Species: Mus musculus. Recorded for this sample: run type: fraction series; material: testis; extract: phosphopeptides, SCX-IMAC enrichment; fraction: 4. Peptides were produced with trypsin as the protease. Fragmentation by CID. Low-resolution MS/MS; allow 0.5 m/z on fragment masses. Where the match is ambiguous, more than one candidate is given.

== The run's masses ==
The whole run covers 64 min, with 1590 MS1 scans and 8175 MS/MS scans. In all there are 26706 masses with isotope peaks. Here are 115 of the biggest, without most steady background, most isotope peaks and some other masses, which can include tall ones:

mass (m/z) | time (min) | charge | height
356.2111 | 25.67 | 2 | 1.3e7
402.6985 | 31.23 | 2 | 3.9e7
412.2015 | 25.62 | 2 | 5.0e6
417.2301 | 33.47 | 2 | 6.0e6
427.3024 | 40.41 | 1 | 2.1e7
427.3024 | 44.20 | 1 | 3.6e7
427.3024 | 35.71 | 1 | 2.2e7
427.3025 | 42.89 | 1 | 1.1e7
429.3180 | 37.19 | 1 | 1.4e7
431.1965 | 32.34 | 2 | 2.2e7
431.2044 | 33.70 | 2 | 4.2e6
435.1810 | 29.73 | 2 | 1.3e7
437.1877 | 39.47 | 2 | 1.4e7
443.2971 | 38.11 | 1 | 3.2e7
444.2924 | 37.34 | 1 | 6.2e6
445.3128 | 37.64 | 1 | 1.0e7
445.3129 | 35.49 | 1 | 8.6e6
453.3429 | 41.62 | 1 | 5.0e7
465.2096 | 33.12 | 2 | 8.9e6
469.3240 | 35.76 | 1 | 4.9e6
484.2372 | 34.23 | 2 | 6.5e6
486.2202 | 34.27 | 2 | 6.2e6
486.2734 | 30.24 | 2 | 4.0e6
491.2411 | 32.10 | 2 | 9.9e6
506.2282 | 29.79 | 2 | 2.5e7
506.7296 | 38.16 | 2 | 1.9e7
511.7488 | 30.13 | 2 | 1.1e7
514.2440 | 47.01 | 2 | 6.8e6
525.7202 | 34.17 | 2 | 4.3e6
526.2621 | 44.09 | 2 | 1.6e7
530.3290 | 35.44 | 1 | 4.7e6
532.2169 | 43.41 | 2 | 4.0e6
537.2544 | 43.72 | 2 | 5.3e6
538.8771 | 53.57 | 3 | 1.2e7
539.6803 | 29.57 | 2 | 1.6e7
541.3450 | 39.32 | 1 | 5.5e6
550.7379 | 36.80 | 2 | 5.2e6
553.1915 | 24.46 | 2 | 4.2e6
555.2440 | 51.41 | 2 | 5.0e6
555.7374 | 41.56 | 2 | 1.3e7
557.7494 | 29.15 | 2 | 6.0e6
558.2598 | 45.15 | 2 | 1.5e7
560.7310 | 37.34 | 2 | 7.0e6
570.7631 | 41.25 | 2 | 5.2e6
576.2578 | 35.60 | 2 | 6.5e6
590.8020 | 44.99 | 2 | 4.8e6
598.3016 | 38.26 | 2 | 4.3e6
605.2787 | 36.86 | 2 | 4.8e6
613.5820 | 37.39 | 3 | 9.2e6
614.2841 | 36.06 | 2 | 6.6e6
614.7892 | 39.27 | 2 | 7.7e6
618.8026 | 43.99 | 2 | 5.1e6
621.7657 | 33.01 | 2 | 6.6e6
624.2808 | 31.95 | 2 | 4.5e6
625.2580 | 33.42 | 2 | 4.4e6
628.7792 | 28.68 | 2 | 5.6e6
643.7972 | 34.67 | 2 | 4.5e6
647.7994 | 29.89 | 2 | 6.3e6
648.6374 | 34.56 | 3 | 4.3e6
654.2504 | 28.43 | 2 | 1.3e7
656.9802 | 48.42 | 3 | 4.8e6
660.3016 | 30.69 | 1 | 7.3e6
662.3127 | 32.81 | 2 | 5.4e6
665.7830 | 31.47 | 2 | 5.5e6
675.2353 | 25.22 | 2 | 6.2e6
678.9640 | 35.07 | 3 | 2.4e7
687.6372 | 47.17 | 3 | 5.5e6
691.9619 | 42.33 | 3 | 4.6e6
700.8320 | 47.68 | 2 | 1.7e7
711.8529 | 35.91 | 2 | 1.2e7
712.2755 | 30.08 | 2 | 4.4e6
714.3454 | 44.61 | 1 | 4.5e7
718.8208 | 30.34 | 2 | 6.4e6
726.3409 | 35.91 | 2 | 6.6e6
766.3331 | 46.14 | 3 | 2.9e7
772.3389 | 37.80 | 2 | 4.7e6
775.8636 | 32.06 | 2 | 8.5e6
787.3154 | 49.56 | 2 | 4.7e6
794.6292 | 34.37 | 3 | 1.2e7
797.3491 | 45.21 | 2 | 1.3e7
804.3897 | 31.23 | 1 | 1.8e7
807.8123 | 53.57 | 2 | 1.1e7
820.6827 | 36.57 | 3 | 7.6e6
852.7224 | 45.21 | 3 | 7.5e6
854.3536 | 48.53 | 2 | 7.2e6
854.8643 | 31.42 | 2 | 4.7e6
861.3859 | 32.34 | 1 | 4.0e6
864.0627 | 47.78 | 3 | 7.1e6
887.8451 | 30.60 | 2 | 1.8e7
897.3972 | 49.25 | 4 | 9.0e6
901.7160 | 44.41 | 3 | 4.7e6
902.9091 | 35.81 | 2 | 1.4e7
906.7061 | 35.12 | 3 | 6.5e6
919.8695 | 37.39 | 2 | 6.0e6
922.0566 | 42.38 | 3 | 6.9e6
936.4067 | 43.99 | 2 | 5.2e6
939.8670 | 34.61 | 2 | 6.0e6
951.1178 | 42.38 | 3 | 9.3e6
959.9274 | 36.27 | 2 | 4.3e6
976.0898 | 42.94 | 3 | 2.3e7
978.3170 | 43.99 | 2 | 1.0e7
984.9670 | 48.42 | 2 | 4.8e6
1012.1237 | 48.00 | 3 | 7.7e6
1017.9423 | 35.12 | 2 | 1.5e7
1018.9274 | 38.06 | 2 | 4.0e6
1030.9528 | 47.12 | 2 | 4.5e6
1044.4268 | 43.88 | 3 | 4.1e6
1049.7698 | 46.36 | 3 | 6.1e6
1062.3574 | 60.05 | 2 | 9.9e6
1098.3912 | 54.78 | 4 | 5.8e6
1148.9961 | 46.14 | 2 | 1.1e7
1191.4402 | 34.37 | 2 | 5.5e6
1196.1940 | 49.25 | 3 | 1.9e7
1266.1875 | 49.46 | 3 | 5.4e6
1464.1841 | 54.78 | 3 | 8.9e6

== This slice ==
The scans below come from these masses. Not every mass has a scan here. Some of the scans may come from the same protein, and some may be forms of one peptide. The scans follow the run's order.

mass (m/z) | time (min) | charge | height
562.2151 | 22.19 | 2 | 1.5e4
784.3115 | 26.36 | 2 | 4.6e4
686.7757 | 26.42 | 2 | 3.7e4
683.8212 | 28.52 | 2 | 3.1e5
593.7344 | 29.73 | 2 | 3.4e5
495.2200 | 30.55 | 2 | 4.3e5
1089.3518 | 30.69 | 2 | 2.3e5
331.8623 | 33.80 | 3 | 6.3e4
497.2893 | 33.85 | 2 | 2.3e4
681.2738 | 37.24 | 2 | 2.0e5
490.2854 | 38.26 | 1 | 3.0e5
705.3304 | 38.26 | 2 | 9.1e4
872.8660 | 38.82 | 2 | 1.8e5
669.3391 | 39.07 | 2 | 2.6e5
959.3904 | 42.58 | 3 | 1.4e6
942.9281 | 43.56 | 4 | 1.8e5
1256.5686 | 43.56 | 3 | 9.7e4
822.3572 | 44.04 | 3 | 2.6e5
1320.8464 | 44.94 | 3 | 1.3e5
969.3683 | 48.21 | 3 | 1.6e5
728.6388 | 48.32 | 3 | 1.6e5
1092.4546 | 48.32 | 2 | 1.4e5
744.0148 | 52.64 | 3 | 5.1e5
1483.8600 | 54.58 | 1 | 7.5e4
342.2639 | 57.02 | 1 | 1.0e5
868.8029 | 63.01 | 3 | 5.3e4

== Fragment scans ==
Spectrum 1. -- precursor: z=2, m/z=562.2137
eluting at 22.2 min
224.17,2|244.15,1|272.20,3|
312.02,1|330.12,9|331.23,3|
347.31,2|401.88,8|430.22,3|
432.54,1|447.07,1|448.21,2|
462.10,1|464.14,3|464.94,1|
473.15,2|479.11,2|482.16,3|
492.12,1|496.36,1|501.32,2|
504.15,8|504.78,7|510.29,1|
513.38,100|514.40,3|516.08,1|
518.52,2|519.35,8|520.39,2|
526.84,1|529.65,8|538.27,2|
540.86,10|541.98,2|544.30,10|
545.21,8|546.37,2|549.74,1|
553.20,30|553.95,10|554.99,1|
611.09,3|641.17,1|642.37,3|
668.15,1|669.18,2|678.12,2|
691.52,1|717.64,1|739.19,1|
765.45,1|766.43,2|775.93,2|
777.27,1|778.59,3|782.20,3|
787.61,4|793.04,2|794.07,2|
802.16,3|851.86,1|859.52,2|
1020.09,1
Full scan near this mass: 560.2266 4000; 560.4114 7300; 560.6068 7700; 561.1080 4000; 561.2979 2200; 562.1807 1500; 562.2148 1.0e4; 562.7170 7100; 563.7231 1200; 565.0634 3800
Peak identities: [(272.20, "y2 +PR"), (642.37, "y6"), (401.88, "y7++ +C(cam)"), (859.52, "y8 +G"), (430.22, "y8++"), (482.16, "b4"), (611.09, "b5 +E"), (224.17, "b3-H3PO4"), (464.14, "b4-H2O"), (553.20, "precursor-H2O++"), (553.95, "precursor-NH3++")]
Best candidate: S(ph)PGC(cam)EPGSPR
Match confidence: 0.98

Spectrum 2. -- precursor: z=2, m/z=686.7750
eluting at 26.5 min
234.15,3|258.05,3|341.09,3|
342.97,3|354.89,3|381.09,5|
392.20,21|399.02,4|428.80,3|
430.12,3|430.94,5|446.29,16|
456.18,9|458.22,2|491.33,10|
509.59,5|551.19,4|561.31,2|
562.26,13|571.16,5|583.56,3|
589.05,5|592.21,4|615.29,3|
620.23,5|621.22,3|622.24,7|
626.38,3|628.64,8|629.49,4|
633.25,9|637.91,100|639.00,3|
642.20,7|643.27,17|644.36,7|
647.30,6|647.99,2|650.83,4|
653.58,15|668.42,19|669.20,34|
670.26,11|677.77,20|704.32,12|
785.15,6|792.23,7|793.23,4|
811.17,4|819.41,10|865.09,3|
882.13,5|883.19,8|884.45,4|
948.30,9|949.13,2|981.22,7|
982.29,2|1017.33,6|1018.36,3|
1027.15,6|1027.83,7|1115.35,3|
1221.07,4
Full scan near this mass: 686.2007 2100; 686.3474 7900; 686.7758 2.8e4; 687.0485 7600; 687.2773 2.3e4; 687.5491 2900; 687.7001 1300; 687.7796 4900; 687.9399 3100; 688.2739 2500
Peak identities: [(234.15, "y2 +SK"), (392.20, "y4 +SA"), (491.33, "y5 +V"), (562.26, "y6 +A"), (633.25, "y7 +A"), (704.32, "y8 +A"), (819.41, "y9 +D"), (948.30, "y10 +E"), (1115.35, "y11 +S(ph)"), (258.05, "b2 +PC(cam)"), (669.20, "b5 +S(ph)ED"), (811.17, "b7 +AA"), (882.13, "b8 +A"), (981.22, "b9 +V"), (615.29, "y7-H2O"), (1017.33, "y11-H3PO4"), (456.18, "b4-H3PO4"), (571.16, "b5-H3PO4"), (642.20, "b6-H3PO4"), (883.19, "b9-H3PO4"), (637.91, "precursor-H3PO4++"), (677.77, "precursor-H2O++"), (670.26, "b5 isotope"), (949.13, "y10 isotope"), (982.29, "b9 isotope"), (1018.36, "y11-H3PO4 isotope")]
Best candidate: PC(cam)S(ph)EDAAAVSASK
Match confidence: 0.99

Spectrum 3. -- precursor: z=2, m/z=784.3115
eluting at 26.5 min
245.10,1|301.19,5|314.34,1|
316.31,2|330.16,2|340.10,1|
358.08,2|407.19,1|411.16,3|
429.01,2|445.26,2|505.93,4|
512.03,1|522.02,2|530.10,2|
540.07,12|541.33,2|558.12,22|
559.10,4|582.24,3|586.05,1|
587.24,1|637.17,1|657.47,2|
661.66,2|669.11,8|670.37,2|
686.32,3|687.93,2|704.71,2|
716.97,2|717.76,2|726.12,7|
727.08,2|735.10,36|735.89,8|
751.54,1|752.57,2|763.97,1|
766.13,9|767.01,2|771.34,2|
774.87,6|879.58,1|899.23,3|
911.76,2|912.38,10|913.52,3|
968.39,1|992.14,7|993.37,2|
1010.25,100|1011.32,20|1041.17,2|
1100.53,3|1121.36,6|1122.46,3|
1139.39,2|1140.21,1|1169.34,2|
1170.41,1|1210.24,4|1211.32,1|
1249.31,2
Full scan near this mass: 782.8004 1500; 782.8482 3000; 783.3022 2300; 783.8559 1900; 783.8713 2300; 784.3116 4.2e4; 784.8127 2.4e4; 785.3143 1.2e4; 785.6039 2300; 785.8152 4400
Peak identities: [(301.19, "y3 +PGK"), (582.24, "y6 +GGS(ph)"), (669.11, "y7 +S"), (1010.25, "y10 +PED"), (1139.39, "y11 +E"), (1210.24, "y12 +A"), (670.37, "y13++ +E"), (429.01, "b4"), (558.12, "b5 +E"), (899.23, "b8 +PED"), (1100.53, "b11 +SGG"), (686.32, "y8-H3PO4"), (912.38, "y10-H3PO4"), (992.14, "y10-H2O"), (1041.17, "y11-H3PO4"), (1121.36, "y11-H2O"), (411.16, "b4-H2O"), (540.07, "b5-H2O"), (1169.34, "b12-H3PO4"), (1249.31, "b12-H2O"), (330.16, "a3"), (766.13, "b7-H2O or y8-H2O"), (735.10, "precursor-H3PO4++"), (559.10, "b5 isotope"), (913.52, "y10-H3PO4 isotope"), (1011.32, "y10 isotope"), (1122.46, "y11-H2O isotope"), (1140.21, "y11 isotope"), (1170.41, "b12-H3PO4 isotope"), (1211.32, "y12 isotope")]
Best candidate: LDEAEPEDSGGS(ph)PGK
Match confidence: 0.95

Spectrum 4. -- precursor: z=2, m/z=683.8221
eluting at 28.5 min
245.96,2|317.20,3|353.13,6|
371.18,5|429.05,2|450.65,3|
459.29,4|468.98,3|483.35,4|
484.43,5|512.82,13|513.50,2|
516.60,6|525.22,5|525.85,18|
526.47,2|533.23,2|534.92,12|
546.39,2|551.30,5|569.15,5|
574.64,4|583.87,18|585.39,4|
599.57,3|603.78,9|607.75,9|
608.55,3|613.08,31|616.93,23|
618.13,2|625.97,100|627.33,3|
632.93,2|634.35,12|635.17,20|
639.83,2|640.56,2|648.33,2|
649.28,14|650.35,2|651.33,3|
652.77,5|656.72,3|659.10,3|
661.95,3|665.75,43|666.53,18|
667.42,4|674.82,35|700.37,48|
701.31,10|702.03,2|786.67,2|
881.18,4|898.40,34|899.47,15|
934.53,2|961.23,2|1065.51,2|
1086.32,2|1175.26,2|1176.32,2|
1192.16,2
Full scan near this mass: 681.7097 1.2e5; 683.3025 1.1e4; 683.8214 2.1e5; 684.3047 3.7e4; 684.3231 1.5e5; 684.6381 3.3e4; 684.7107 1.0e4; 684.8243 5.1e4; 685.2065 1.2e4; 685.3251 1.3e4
Peak identities: [(317.20, "y3 +AAR"), (459.29, "y5 +AA"), (546.39, "y6 +S"), (700.37, "y8 +PG"), (898.40, "y10 +PT"), (1065.51, "y11 +S(ph)"), (533.23, "y11++"), (583.87, "y12++ +T"), (627.33, "y13++ +S"), (468.98, "b4"), (585.39, "y7-H2O"), (534.92, "y12-H3PO4++"), (569.15, "b6-H3PO4"), (649.28, "b6-H2O"), (635.17, "precursor-H3PO4++"), (674.82, "precursor-H2O++"), (650.35, "b6-H2O isotope"), (701.31, "y8 isotope"), (899.47, "y10 isotope")]
Best candidate: LSTS(ph)PTPGSAAAAR
Match confidence: 0.99

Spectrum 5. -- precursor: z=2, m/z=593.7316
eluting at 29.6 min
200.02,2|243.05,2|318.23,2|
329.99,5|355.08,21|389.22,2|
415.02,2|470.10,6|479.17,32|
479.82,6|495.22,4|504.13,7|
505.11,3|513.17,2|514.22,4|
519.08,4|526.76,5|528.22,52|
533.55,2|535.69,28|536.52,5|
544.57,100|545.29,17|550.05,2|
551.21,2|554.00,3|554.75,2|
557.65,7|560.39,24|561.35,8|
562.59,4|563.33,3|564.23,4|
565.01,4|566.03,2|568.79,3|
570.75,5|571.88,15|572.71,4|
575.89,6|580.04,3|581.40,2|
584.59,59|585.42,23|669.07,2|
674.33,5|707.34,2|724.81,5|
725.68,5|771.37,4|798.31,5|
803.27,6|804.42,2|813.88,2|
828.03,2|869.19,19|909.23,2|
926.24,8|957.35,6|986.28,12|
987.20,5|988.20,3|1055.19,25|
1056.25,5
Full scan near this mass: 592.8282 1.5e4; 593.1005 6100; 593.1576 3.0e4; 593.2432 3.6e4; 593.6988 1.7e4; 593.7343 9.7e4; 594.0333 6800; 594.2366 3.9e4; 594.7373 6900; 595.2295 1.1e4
Peak identities: [(318.23, "y3 +GEI"), (674.33, "y6 +REA"), (803.27, "y7 +E"), (513.17, "b4"), (669.07, "b5 +R"), (798.31, "b6 +E"), (869.19, "b7 +A"), (926.24, "b8 +G"), (1055.19, "b9 +E"), (528.22, "b9++"), (415.02, "b4-H3PO4"), (771.37, "b7-H3PO4"), (957.35, "b9-H3PO4"), (479.17, "b9-H3PO4++"), (544.57, "precursor-H3PO4++"), (584.59, "precursor-H2O++"), (804.42, "y7 isotope"), (1056.25, "b9 isotope")]
Best candidate: SS(ph)EEREAGEI
Match confidence: 0.75
Alternative assignments: S(ph)SEEREAGEI (0.15)

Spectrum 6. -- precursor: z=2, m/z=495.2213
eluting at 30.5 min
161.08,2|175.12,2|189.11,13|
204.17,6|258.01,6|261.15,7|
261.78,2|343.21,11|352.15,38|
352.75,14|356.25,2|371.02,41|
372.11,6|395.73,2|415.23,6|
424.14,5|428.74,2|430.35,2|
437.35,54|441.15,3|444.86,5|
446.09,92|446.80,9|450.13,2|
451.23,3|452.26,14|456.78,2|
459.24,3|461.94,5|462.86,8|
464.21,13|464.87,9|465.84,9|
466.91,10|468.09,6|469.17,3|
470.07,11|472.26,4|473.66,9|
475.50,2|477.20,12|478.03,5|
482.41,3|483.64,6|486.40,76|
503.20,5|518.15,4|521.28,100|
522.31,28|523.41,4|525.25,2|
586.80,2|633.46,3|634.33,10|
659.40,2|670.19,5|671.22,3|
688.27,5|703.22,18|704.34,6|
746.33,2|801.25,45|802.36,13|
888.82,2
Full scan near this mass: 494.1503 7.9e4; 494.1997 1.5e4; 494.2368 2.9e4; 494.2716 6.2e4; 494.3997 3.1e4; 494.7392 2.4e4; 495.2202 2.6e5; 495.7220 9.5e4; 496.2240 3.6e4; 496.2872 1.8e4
Peak identities: [(204.17, "y2 +GK"), (424.14, "y4 +GY"), (521.28, "y5 +P"), (634.33, "y6 +L"), (801.25, "y7 +S(ph)"), (189.11, "b2 +TS"), (356.25, "b3 +S(ph)"), (703.22, "y7-H3PO4"), (352.15, "y7-H3PO4++"), (395.73, "y8-H3PO4++"), (258.01, "b3-H3PO4"), (371.02, "b4-H3PO4"), (451.23, "b4-H2O"), (525.25, "b6-H3PO4"), (688.27, "b7-H3PO4"), (161.08, "a2"), (446.09, "precursor-H3PO4++"), (486.40, "precursor-H2O++"), (372.11, "b4-H3PO4 isotope"), (522.31, "y5 isotope"), (704.34, "y7-H3PO4 isotope"), (802.36, "y7 isotope")]
Best candidate: TSS(ph)LPGYGK
Match confidence: 0.95

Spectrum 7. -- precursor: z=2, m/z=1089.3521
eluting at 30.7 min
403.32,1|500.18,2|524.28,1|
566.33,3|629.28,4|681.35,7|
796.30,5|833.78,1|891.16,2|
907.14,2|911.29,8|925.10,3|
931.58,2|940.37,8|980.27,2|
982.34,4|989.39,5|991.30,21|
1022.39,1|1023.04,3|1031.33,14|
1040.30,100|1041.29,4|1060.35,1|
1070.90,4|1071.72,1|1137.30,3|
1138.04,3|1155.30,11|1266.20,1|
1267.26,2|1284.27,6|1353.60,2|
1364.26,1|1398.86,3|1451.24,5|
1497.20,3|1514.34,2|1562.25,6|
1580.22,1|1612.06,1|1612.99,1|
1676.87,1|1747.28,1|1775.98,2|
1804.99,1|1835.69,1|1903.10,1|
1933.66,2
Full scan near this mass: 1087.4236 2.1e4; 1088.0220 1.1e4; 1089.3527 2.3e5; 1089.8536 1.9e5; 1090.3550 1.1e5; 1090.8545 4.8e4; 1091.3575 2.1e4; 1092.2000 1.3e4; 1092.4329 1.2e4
Peak identities: [(566.33, "y4"), (681.35, "y5 +D"), (911.29, "y7 +DD"), (1155.30, "y9 +DE"), (1451.24, "y11 +S(ph)E"), (989.39, "y15++"), (1023.04, "b8"), (1138.04, "b9 +D"), (1497.20, "b12 +EDD"), (1137.30, "y9-H2O"), (1562.25, "y12-H2O"), (940.37, "y15-H3PO4++"), (500.18, "b5-H3PO4"), (629.28, "b6-H3PO4"), (925.10, "b8-H3PO4"), (1284.27, "b11-H3PO4"), (1514.34, "b13-H3PO4")]
Best candidate: SLDS(ph)DES(ph)EDEDDDYQQK
Match confidence: 0.98

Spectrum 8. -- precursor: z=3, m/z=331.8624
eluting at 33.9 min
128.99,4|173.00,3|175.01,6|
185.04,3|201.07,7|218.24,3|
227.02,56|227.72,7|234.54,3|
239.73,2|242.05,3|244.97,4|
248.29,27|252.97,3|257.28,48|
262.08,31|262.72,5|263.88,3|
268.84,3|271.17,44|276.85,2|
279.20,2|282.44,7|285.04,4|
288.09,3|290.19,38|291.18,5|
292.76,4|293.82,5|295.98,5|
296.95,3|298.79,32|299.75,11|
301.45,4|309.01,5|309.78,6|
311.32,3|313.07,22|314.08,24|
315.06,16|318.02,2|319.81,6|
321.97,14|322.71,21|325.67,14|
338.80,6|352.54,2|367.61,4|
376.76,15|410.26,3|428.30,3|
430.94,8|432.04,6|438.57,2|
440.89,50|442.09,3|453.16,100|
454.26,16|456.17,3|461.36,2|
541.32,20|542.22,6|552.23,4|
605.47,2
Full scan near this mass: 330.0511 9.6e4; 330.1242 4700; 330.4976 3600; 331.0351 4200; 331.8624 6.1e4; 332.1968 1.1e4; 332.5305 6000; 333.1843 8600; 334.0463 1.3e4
Peak identities: [(175.01, "y1 +R"), (290.19, "y2 +D"), (453.16, "y3 +Y"), (227.02, "y3++"), (552.23, "y4 +V"), (376.76, "y6++ +IS"), (440.89, "y7++ +K"), (242.05, "b2 +IK"), (541.32, "b5 +ISV"), (271.17, "b5++"), (454.26, "y3 isotope"), (542.22, "b5 isotope")]
Best candidate: IKISVYDR
Match confidence: 0.95

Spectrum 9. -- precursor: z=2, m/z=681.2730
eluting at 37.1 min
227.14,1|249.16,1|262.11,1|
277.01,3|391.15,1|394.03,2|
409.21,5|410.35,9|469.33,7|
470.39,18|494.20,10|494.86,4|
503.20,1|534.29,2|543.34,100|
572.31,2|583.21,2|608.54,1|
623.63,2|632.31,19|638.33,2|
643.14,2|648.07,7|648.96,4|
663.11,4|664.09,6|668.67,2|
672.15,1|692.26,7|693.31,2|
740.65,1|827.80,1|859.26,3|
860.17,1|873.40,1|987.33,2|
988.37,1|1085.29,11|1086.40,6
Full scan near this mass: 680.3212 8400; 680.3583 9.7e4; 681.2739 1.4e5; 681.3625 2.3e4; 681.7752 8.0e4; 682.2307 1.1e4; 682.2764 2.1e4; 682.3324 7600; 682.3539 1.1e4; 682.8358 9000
Peak identities: [(692.26, "y6"), (859.26, "y7 +S(ph)"), (494.86, "y8++ +E"), (1085.29, "y9 +P"), (543.34, "y9++"), (277.01, "b2 +FE"), (987.33, "y9-H3PO4"), (494.20, "y9-H3PO4++"), (572.31, "b5-H3PO4"), (873.40, "b8-H3PO4"), (632.31, "precursor-H3PO4++"), (693.31, "y6 isotope"), (860.17, "y7 isotope"), (1086.40, "y9 isotope")]
Best candidate: FEPES(ph)PGFESR
Match confidence: 0.90

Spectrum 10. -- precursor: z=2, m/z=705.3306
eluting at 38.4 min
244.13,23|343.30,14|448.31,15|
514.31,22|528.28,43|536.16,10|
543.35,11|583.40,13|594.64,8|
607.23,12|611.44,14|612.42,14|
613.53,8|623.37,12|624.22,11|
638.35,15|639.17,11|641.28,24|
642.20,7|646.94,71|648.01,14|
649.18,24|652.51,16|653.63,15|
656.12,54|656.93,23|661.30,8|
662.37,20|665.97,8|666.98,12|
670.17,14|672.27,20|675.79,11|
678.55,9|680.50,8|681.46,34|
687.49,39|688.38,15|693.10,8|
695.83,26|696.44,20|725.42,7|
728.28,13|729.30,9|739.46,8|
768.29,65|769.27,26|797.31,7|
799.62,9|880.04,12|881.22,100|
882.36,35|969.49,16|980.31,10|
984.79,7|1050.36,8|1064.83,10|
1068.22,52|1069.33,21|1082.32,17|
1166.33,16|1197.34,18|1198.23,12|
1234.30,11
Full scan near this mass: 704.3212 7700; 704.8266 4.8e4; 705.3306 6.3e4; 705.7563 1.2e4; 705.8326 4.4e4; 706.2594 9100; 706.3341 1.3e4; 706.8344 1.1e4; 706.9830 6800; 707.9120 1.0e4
Peak identities: [(244.13, "y2 +PK"), (1082.32, "y10"), (1197.34, "y11 +D"), (1166.33, "b11"), (725.42, "y7-H3PO4"), (696.44, "precursor-H2O++"), (1198.23, "y11 isotope")]
Best candidate: LVDSDGS(ph)LAEVPK
Match confidence: 0.65
Alternative assignments: LVDS(ph)DGSLAEVPK (0.25)

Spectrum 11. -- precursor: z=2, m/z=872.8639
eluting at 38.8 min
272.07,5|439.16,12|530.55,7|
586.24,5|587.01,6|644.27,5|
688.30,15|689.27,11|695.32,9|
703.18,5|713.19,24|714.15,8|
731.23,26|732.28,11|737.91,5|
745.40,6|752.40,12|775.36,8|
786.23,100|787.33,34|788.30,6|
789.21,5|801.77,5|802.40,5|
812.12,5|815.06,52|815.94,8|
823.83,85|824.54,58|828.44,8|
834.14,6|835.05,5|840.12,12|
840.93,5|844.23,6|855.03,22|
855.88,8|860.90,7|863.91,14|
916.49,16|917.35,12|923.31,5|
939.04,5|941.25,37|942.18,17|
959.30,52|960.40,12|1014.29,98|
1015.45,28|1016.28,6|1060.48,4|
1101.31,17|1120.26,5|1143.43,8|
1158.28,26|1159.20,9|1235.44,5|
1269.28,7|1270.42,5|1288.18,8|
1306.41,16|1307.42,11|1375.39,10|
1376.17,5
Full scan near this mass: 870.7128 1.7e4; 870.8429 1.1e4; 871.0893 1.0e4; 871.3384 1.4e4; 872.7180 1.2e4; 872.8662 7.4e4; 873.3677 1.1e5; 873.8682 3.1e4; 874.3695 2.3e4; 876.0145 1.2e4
Peak identities: [(272.07, "y2 +PR"), (439.16, "y3 +S(ph)"), (786.23, "y6 +PSY"), (1014.29, "y8 +PM"), (1101.31, "y9 +S"), (1158.28, "y10 +G"), (752.40, "y13++ +SEE"), (844.23, "y15++ +IA"), (731.23, "b8"), (959.30, "b10 +PM"), (1143.43, "b12 +PS"), (1306.41, "b13 +Y"), (688.30, "y6-H3PO4"), (1060.48, "y10-H3PO4"), (713.19, "b8-H2O"), (941.25, "b10-H2O"), (1375.39, "b14-H3PO4"), (823.83, "precursor-H3PO4++"), (863.91, "precursor-H2O++"), (714.15, "b8-H2O isotope"), (732.28, "b8 isotope"), (787.33, "y6 isotope"), (942.18, "b10-H2O isotope"), (960.40, "b10 isotope"), (1015.45, "y8 isotope"), (1159.20, "y10 isotope"), (1307.42, "b13 isotope")]
Best candidate: GIASEEGSPMPSYS(ph)PR
Match confidence: 0.99

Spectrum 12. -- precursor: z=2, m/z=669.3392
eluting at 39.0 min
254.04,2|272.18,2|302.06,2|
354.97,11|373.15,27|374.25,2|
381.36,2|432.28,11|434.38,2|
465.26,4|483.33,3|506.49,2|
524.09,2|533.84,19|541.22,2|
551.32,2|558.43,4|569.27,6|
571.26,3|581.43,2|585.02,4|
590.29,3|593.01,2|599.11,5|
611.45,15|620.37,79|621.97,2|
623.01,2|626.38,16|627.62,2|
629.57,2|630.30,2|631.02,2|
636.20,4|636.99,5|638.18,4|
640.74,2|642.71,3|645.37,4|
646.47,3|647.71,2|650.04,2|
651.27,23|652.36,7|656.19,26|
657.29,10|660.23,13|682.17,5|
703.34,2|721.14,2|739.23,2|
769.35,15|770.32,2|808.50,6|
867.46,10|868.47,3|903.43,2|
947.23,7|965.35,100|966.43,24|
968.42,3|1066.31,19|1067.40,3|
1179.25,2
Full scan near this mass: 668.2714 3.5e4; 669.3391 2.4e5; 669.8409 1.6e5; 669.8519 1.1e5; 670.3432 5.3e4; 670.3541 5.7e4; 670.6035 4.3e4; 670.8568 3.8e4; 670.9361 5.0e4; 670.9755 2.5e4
Peak identities: [(432.28, "y4"), (599.11, "y5 +S(ph)"), (656.19, "y6 +G"), (769.35, "y7 +L"), (965.35, "y9 +PV"), (483.33, "y9++"), (1066.31, "y10 +T"), (533.84, "y10++"), (590.29, "y11++ +I"), (272.18, "b3 +ASI"), (373.15, "b4 +T"), (569.27, "b6 +PV"), (682.17, "b7 +L"), (739.23, "b8 +G"), (770.32, "y8-H3PO4"), (867.46, "y9-H3PO4"), (968.42, "y10-H3PO4"), (354.97, "b4-H2O"), (551.32, "b6-H2O"), (808.50, "b9-H3PO4"), (620.37, "precursor-H3PO4++"), (660.23, "precursor-H2O++"), (374.25, "b4 isotope"), (657.29, "y6 isotope"), (966.43, "y9 isotope"), (1067.40, "y10 isotope")]
Best candidate: ASITPVLGS(ph)PSTK
Match confidence: 0.95

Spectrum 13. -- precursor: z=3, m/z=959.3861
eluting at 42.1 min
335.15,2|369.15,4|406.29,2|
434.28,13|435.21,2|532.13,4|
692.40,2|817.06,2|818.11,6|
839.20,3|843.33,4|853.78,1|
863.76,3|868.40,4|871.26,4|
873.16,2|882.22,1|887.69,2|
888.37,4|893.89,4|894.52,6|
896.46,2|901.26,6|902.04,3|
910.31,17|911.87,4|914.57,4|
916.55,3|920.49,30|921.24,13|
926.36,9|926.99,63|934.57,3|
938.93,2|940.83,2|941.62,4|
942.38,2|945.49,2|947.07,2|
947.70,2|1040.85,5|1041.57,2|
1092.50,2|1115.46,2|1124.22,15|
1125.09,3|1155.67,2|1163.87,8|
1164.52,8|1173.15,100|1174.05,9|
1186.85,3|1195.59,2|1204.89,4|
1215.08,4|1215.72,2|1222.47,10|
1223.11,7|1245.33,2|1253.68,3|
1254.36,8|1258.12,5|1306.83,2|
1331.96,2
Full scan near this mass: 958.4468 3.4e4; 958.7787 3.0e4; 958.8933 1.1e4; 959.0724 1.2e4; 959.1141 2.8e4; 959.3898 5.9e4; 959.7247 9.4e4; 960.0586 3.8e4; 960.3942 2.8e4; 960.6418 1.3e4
Peak identities: [(1040.85, "y19++"), (1173.15, "y21++ +PS(ph)"), (1222.47, "y22++ +V"), (532.13, "b5"), (1164.52, "b11"), (1254.36, "y11-H2O"), (1163.87, "y21-H2O++"), (335.15, "b4-H3PO4"), (434.28, "b5-H3PO4"), (1215.72, "b23-H3PO4++"), (910.31, "y8 or b17++"), (1124.22, "y21-H3PO4++ or y20++"), (926.99, "precursor-H3PO4+++"), (435.21, "b5-H3PO4 isotope")]
Best candidate: S(ph)PPAVPS(ph)PPSSTDHSSQFANFNDSSR
Match confidence: 0.50
Alternative assignments: S(ph)PPAVPSPPSSTDHSS(ph)QFANFNDSSR (0.15); S(ph)PPAVPSPPSSTDHS(ph)SQFANFNDSSR (0.05)

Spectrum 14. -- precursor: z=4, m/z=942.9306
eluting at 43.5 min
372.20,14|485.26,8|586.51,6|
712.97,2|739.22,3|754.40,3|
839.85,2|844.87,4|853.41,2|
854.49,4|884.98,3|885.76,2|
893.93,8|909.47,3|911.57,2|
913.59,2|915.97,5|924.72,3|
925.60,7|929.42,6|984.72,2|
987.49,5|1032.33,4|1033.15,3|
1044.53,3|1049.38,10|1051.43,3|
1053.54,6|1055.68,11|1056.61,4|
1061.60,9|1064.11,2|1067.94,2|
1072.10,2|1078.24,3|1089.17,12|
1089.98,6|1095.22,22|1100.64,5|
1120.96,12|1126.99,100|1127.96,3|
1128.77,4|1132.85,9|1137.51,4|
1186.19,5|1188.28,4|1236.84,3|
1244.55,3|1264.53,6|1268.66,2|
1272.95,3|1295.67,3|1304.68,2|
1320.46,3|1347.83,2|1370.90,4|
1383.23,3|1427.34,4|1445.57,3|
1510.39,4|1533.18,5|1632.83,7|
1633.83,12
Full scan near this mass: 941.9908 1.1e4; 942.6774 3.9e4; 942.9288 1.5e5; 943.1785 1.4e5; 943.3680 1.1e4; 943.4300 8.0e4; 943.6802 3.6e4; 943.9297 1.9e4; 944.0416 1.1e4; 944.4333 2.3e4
Peak identities: none made
Best candidate: no confident match

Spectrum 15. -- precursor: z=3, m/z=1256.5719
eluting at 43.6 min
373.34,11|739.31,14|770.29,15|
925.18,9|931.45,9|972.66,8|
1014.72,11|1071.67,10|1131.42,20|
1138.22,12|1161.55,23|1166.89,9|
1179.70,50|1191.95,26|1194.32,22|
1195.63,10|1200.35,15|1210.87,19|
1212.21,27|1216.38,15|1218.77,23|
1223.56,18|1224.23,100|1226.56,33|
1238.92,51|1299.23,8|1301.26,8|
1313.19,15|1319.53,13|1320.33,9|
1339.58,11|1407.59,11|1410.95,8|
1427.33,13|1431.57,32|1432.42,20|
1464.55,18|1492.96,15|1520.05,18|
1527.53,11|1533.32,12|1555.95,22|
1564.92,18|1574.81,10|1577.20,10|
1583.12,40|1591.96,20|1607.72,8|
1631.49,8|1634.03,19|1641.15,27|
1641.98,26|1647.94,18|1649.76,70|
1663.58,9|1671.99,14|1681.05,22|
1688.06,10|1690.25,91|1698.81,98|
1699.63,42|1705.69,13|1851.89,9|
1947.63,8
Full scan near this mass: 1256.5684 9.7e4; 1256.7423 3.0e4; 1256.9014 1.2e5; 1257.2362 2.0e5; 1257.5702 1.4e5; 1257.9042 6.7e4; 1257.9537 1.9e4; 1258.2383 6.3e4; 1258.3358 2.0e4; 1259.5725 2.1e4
Peak identities: [(1319.53, "y28++"), (1431.57, "y30++ +PK"), (1564.92, "y32++ +VS(ph)"), (1705.69, "y35++ +PSP"), (739.31, "b8"), (1131.42, "b11 +S(ph)PK"), (1591.96, "b34++"), (1698.81, "b36++ +TI"), (1223.56, "y12-H2O"), (1161.55, "y25-H2O++"), (1607.72, "y34-H3PO4++"), (1647.94, "y34-H2O++"), (1226.56, "b12-H2O"), (1410.95, "b14-H2O"), (1179.70, "b26-H3PO4++"), (1533.32, "b33-H2O++"), (1649.76, "b36-H3PO4++"), (1583.12, "b34-H2O++ or b34-NH3++"), (1224.23, "precursor-H3PO4+++")]
Best candidate: AVGMPSPVS(ph)PKLSPGNSGSYSSGGSSASASGS(ph)SVTIPQK
Match confidence: 0.10
Alternative assignments: AVGMPSPVS(ph)PKLSPGNSGSYSSGGSSASASGSS(ph)VTIPQK (0.10); AVGMPSPVS(ph)PKLSPGNSGSYSSGGSSASAS(ph)GSSVTIPQK (0.10); AVGMPSPVS(ph)PKLS(ph)PGNSGSYSSGGSSASASGSSVTIPQK (0.05)

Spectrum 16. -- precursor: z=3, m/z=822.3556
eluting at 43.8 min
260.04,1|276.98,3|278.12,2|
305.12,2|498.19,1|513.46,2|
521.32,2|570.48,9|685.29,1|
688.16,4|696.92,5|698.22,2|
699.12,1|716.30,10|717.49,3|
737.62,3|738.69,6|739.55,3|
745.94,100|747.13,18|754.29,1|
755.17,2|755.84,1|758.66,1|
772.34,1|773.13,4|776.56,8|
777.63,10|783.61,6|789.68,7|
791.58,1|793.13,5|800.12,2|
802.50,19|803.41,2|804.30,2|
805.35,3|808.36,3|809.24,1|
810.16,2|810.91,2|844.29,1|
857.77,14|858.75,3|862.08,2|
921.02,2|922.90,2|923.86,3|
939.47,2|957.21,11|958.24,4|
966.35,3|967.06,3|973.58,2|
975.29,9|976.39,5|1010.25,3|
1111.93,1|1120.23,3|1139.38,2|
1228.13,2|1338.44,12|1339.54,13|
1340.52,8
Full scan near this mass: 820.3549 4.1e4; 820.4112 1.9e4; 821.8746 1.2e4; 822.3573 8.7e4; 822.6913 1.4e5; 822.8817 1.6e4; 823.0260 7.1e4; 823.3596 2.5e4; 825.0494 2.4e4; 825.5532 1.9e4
Peak identities: [(1139.38, "y10"), (570.48, "y10++"), (745.94, "y13++ +PSS(ph)"), (802.50, "y14++ +I"), (966.35, "y17++ +SIQ"), (1010.25, "y18++ +S"), (975.29, "b9"), (776.56, "y7-H3PO4"), (696.92, "y13-H3PO4++"), (716.30, "b7-H2O"), (857.77, "y15-H2O++ or y15-NH3++"), (717.49, "b7-H2O isotope")]
Best candidate: EADMSSIQIPSS(ph)PPAHGS(ph)PQLR
Match confidence: 0.70
Alternative assignments: EADMSSIQIPS(ph)SPPAHGS(ph)PQLR (0.25)

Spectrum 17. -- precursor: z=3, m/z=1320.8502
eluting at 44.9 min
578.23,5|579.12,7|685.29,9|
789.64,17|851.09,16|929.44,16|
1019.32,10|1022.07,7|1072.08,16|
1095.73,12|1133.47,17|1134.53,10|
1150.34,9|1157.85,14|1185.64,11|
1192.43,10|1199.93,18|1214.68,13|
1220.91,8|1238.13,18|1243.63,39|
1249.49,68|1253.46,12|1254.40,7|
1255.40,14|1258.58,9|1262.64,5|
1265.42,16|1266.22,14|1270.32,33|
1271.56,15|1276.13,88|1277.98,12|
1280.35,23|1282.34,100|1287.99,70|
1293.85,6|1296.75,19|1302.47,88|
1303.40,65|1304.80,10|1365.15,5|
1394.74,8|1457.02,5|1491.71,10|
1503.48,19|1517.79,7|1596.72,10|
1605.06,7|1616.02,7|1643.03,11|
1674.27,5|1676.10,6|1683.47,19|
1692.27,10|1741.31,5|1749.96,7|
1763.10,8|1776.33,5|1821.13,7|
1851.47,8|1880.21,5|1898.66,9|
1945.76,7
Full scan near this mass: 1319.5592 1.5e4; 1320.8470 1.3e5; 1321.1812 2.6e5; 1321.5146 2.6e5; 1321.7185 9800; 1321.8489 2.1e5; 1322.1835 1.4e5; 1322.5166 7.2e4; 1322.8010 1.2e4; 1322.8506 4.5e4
Peak identities: [(685.29, "y6"), (929.44, "y8 +ML"), (1280.35, "y11 +S(ph)PS"), (789.64, "y14++ +PSI"), (1199.93, "y21++"), (1243.63, "y22++ +S"), (1293.85, "y23++ +T"), (1605.06, "y29++"), (1692.27, "y31++ +SS"), (1749.96, "y32++ +D"), (1880.21, "y34++ +FI"), (578.23, "b5"), (1214.68, "b12"), (1262.64, "y11-H2O"), (1365.15, "y24-H2O++"), (1220.91, "y34-H3PO4+++"), (1898.66, "b35-H2O++"), (1192.43, "b22++ or b23-H3PO4++"), (1287.99, "precursor-H3PO4+++")]
Best candidate: DSFIDSSSSSSNC(cam)TSGS(ph)SKTNS(ph)PSIS(ph)PSMLSNAEHK
Match confidence: 0.25
Alternative assignments: DSFIDSSSSSSNC(cam)TSGSS(ph)KTNS(ph)PSIS(ph)PSMLSNAEHK (0.25); DSFIDSSSSSSNC(cam)TSGSSKT(ph)NS(ph)PSIS(ph)PSMLSNAEHK (0.10); DSFIDSSSSSSNC(cam)TSGSSKTNS(ph)PSIS(ph)PS(ph)MLSNAEHK (0.05)

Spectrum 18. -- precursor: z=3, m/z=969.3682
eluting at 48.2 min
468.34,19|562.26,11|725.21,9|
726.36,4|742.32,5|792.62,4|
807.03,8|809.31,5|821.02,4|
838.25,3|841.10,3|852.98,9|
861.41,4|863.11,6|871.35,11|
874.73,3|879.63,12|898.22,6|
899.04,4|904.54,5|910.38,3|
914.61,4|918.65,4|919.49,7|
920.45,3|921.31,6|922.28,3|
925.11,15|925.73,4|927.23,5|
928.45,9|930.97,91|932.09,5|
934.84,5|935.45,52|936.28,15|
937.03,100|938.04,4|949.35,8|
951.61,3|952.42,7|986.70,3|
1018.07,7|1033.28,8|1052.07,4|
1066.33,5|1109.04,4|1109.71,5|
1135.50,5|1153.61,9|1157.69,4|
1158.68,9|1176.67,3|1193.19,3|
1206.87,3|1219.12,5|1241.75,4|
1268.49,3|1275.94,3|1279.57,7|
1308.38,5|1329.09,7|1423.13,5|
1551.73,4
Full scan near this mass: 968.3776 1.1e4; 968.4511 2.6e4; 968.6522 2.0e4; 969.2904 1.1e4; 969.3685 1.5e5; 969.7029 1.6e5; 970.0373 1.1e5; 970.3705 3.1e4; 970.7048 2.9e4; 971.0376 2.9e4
Peak identities: [(562.26, "y4"), (725.21, "y5 +Y"), (935.45, "y7 +PL"), (468.34, "y7++"), (1153.61, "y9 +SM"), (1268.49, "y10 +D"), (742.32, "y12++ +KS"), (807.03, "y13++ +E"), (871.35, "y14++ +E"), (1135.50, "y9-H2O"), (1052.07, "y17-H3PO4++"), (1109.04, "y19-H3PO4++"), (1279.57, "y22-H3PO4++"), (937.03, "precursor-H3PO4+++"), (726.36, "y5 isotope"), (936.28, "y7 isotope")]
Best candidate: YSS(ph)SSGGS(ph)YEEEKSDSMPLYSNWR
Match confidence: 0.35
Alternative assignments: YSSSS(ph)GGS(ph)YEEEKSDSMPLYSNWR (0.25); YSSS(ph)SGGS(ph)YEEEKSDSMPLYSNWR (0.20); YS(ph)SSSGGS(ph)YEEEKSDSMPLYSNWR (0.10)

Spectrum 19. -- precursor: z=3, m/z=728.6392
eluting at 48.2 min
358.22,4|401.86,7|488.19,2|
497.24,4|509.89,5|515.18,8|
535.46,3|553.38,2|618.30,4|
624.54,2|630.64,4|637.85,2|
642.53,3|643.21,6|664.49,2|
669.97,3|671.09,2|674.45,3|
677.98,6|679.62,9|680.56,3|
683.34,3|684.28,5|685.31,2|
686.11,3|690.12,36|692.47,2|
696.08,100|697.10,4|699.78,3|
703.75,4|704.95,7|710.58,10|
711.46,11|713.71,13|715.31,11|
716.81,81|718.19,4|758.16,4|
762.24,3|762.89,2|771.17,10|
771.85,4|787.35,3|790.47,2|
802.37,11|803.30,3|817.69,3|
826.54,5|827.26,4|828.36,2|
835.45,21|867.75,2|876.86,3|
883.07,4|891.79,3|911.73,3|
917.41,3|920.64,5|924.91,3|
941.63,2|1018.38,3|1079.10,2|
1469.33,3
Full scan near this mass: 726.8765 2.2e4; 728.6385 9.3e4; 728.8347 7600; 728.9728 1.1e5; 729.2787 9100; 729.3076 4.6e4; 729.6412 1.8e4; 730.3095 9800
Peak identities: [(618.30, "y4"), (715.31, "y5 +P"), (358.22, "y5++"), (802.37, "y6 +S"), (917.41, "y7 +D"), (1018.38, "y8 +T"), (553.38, "y9++ +S"), (713.71, "y12++ +S(ph)PG"), (771.17, "y13++ +D"), (835.45, "y14++ +Q"), (515.18, "b5"), (643.21, "b6 +Q"), (876.86, "b16++"), (497.24, "b5-H2O"), (827.26, "b8-H3PO4"), (696.08, "precursor-H3PO4+++"), (803.30, "y6 isotope"), (828.36, "b8-H3PO4 isotope")]
Best candidate: ASWGLQDS(ph)PGSTDSPWQER
Match confidence: 0.98

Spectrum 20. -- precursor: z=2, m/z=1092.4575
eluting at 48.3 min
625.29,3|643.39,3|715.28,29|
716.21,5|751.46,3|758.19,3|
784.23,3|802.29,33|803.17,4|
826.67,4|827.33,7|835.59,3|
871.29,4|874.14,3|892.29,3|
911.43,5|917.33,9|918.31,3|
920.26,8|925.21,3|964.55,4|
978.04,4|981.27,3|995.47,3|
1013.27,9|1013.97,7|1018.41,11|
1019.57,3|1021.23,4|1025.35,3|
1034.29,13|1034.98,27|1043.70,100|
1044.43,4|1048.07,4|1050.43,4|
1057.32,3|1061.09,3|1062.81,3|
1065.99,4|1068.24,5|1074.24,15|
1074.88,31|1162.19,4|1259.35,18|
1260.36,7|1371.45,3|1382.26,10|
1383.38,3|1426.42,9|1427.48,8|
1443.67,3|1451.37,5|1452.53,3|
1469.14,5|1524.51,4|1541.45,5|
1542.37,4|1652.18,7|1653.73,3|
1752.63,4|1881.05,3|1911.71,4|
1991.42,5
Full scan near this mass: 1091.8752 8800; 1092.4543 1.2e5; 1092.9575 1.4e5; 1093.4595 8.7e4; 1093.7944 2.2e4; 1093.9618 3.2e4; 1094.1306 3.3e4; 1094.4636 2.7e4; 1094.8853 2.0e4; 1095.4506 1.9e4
Same neutral mass as scan 19, in a different charge state and at about the same time. Recurring here: that scan's b6, y5, y6, y7 and y8.
Peak identities: [(715.28, "y5"), (802.29, "y6 +S"), (917.33, "y7 +D"), (1018.41, "y8 +T"), (1259.35, "y11 +PGS"), (1426.42, "y12 +S(ph)"), (1541.45, "y13 +D"), (920.26, "y16++ +GLQ"), (1013.27, "y17++ +W"), (643.39, "b6"), (758.19, "b7 +D"), (925.21, "b8 +S(ph)"), (1382.26, "b13"), (1752.63, "b16 +SPW"), (784.23, "y6-H2O"), (1443.67, "y13-H3PO4"), (1524.51, "y13-NH3"), (871.29, "y16-H3PO4++"), (964.55, "y17-H3PO4++"), (625.29, "b6-H2O"), (827.33, "b8-H3PO4"), (981.27, "b10-H3PO4"), (1068.24, "b11-H3PO4"), (1371.45, "b14-H3PO4"), (1451.37, "b14-H2O"), (1911.71, "b18-H3PO4"), (1043.70, "precursor-H3PO4++"), (716.21, "y5 isotope"), (803.17, "y6 isotope"), (918.31, "y7 isotope"), (1019.57, "y8 isotope"), (1260.36, "y11 isotope"), (1383.38, "b13 isotope"), (1427.48, "y12 isotope"), (1542.37, "y13 isotope")]
Best candidate: ASWGLQDS(ph)PGSTDSPWQER
Match confidence: 0.99

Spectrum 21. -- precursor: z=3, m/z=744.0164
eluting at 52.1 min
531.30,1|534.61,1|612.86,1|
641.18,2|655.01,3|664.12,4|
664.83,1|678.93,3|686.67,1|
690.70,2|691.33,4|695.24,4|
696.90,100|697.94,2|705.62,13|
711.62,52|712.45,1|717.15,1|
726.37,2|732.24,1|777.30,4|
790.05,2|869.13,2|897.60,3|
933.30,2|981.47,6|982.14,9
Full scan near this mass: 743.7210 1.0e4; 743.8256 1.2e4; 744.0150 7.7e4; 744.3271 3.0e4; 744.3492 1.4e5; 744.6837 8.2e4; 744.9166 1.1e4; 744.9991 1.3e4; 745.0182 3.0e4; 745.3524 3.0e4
Peak identities: [(777.30, "y6"), (696.90, "y13++"), (869.13, "y16++ +GTW"), (897.60, "y17++ +G"), (981.47, "y19++ +PA"), (655.01, "y19+++"), (711.62, "precursor-H3PO4+++")]
Best candidate: TS(ph)PAGGTWSSVVSGVPRLS(ph)PK
Match confidence: 0.65
Alternative assignments: T(ph)SPAGGTWSSVVSGVPRLS(ph)PK (0.10)

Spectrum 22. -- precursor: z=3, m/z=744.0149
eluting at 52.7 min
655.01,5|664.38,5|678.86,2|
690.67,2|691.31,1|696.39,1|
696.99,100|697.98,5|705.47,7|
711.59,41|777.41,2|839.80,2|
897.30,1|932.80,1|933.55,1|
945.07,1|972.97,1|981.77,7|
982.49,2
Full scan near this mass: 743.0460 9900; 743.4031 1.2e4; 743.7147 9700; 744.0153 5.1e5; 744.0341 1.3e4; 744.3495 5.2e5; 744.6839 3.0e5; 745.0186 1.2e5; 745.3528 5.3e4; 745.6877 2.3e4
Peak identities: [(696.99, "y13++"), (981.77, "y19++"), (655.01, "y19+++"), (711.59, "precursor-H3PO4+++")]
Best candidate: TS(ph)PAGGTWSSVVSGVPRLS(ph)PK
Match confidence: 0.65
Alternative assignments: T(ph)SPAGGTWSSVVSGVPRLS(ph)PK (0.10)

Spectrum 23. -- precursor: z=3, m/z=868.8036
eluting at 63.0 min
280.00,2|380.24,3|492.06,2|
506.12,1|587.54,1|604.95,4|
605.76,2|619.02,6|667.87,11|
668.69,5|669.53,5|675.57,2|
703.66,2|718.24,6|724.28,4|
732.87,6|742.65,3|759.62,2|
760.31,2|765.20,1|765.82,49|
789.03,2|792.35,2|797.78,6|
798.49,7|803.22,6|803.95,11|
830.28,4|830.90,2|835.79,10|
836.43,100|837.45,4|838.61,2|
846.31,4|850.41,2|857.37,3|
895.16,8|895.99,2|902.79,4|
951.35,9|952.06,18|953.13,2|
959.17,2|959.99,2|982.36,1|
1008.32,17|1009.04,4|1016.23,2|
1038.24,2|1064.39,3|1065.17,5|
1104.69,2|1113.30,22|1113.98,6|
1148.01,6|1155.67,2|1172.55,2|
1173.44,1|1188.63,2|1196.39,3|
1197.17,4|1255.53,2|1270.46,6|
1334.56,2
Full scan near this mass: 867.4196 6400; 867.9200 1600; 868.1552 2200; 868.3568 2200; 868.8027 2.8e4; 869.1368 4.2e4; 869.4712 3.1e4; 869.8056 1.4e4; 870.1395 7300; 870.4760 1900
Peak identities: [(1334.56, "y12"), (667.87, "y12++"), (895.16, "y16++"), (951.35, "y17++ +L"), (1113.30, "y20++ +PIL"), (380.24, "b3 +VLS(ph)"), (619.02, "y12-H3PO4++"), (846.31, "y16-H3PO4++"), (902.79, "y17-H3PO4++"), (765.82, "y21-H3PO4+++"), (835.79, "y22+++ or b16-H3PO4++"), (1008.32, "y18++ or b18-H2O++")]
Best candidate: VLS(ph)PILLNNILPTTAKS(ph)PLGNIR
Match confidence: 0.90

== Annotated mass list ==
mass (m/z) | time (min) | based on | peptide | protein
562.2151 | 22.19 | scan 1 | S(ph)PGC(cam)EPGSPR | Znf768
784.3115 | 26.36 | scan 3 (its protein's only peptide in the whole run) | LDEAEPEDSGGS(ph)PGK | Chlsn (rests on one peptide)
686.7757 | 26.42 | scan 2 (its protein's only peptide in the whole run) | PC(cam)S(ph)EDAAAVSASK | Dut (rests on one peptide)
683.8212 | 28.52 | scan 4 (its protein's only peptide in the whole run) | LSTS(ph)PTPGSAAAAR | Tlk1 (rests on one peptide)
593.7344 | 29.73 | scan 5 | SS(ph)EEREAGEI (site uncertain) | Luc7l2
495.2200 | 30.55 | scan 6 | TSS(ph)LPGYGK | Ablim1
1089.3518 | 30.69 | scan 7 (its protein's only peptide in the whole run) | SLDS(ph)DES(ph)EDEDDDYQQK | Pdap1 (rests on one peptide)
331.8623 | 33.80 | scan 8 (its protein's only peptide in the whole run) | IKISVYDR | Tm9sf5 (rests on one peptide)
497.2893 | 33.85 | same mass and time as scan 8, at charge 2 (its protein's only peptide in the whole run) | IKISVYDR | Tm9sf5 (rests on one peptide)
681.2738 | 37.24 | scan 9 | FEPES(ph)PGFESR | Znf768
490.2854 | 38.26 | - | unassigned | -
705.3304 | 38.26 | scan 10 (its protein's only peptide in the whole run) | LVDSDGS(ph)LAEVPK (site uncertain) | Steap3 (rests on one peptide)
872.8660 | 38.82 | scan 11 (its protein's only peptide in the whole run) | GIASEEGSPMPSYS(ph)PR | Cep350 (rests on one peptide)
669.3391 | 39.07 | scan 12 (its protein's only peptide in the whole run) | ASITPVLGS(ph)PSTK | Fam13b (rests on one peptide)
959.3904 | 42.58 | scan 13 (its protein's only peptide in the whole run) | S(ph)PPAVPS(ph)PPSSTDHSSQFANFNDSSR (uncertain) | Helz, if the peptide is right (rests on one peptide)
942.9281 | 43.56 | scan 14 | unassigned | -
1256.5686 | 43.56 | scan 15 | AVGMPSPVS(ph)PKLSPGNSGSYSSGGSSASASGS(ph)SVTIPQK (only a guess) | Aff4, if the peptide is right
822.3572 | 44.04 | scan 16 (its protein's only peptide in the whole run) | EADMSSIQIPSS(ph)PPAHGS(ph)PQLR (site uncertain) | Ppp6r1 (rests on one peptide)
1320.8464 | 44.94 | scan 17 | DSFIDSSSSSSNC(cam)TSGS(ph)SKTNS(ph)PSIS(ph)PSMLSNAEHK (only a guess) | Atxn2, if the peptide is right
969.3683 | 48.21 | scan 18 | YSS(ph)SSGGS(ph)YEEEKSDSMPLYSNWR (site uncertain) | Fryl
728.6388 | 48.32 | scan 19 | ASWGLQDS(ph)PGSTDSPWQER | Incenp
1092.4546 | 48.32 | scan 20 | ASWGLQDS(ph)PGSTDSPWQER | Incenp
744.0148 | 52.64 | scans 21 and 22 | TS(ph)PAGGTWSSVVSGVPRLS(ph)PK (uncertain) | Atxn2, if the peptide is right
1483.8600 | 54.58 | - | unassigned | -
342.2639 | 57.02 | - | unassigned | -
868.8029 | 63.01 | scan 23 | VLS(ph)PILLNNILPTTAKS(ph)PLGNIR | Incenp

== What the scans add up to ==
- Scans 1 and 9: 2 peptides of Zinc finger protein 768 (Znf768, Q8R0T2). These scans cover residues 82-92 and 135-144 of its 568 residues.
- Scans 19, 20 and 23: 2 peptides of Inner centromere protein (Incenp, Q9WU62). These scans cover residues 238-279 of its 880 residues.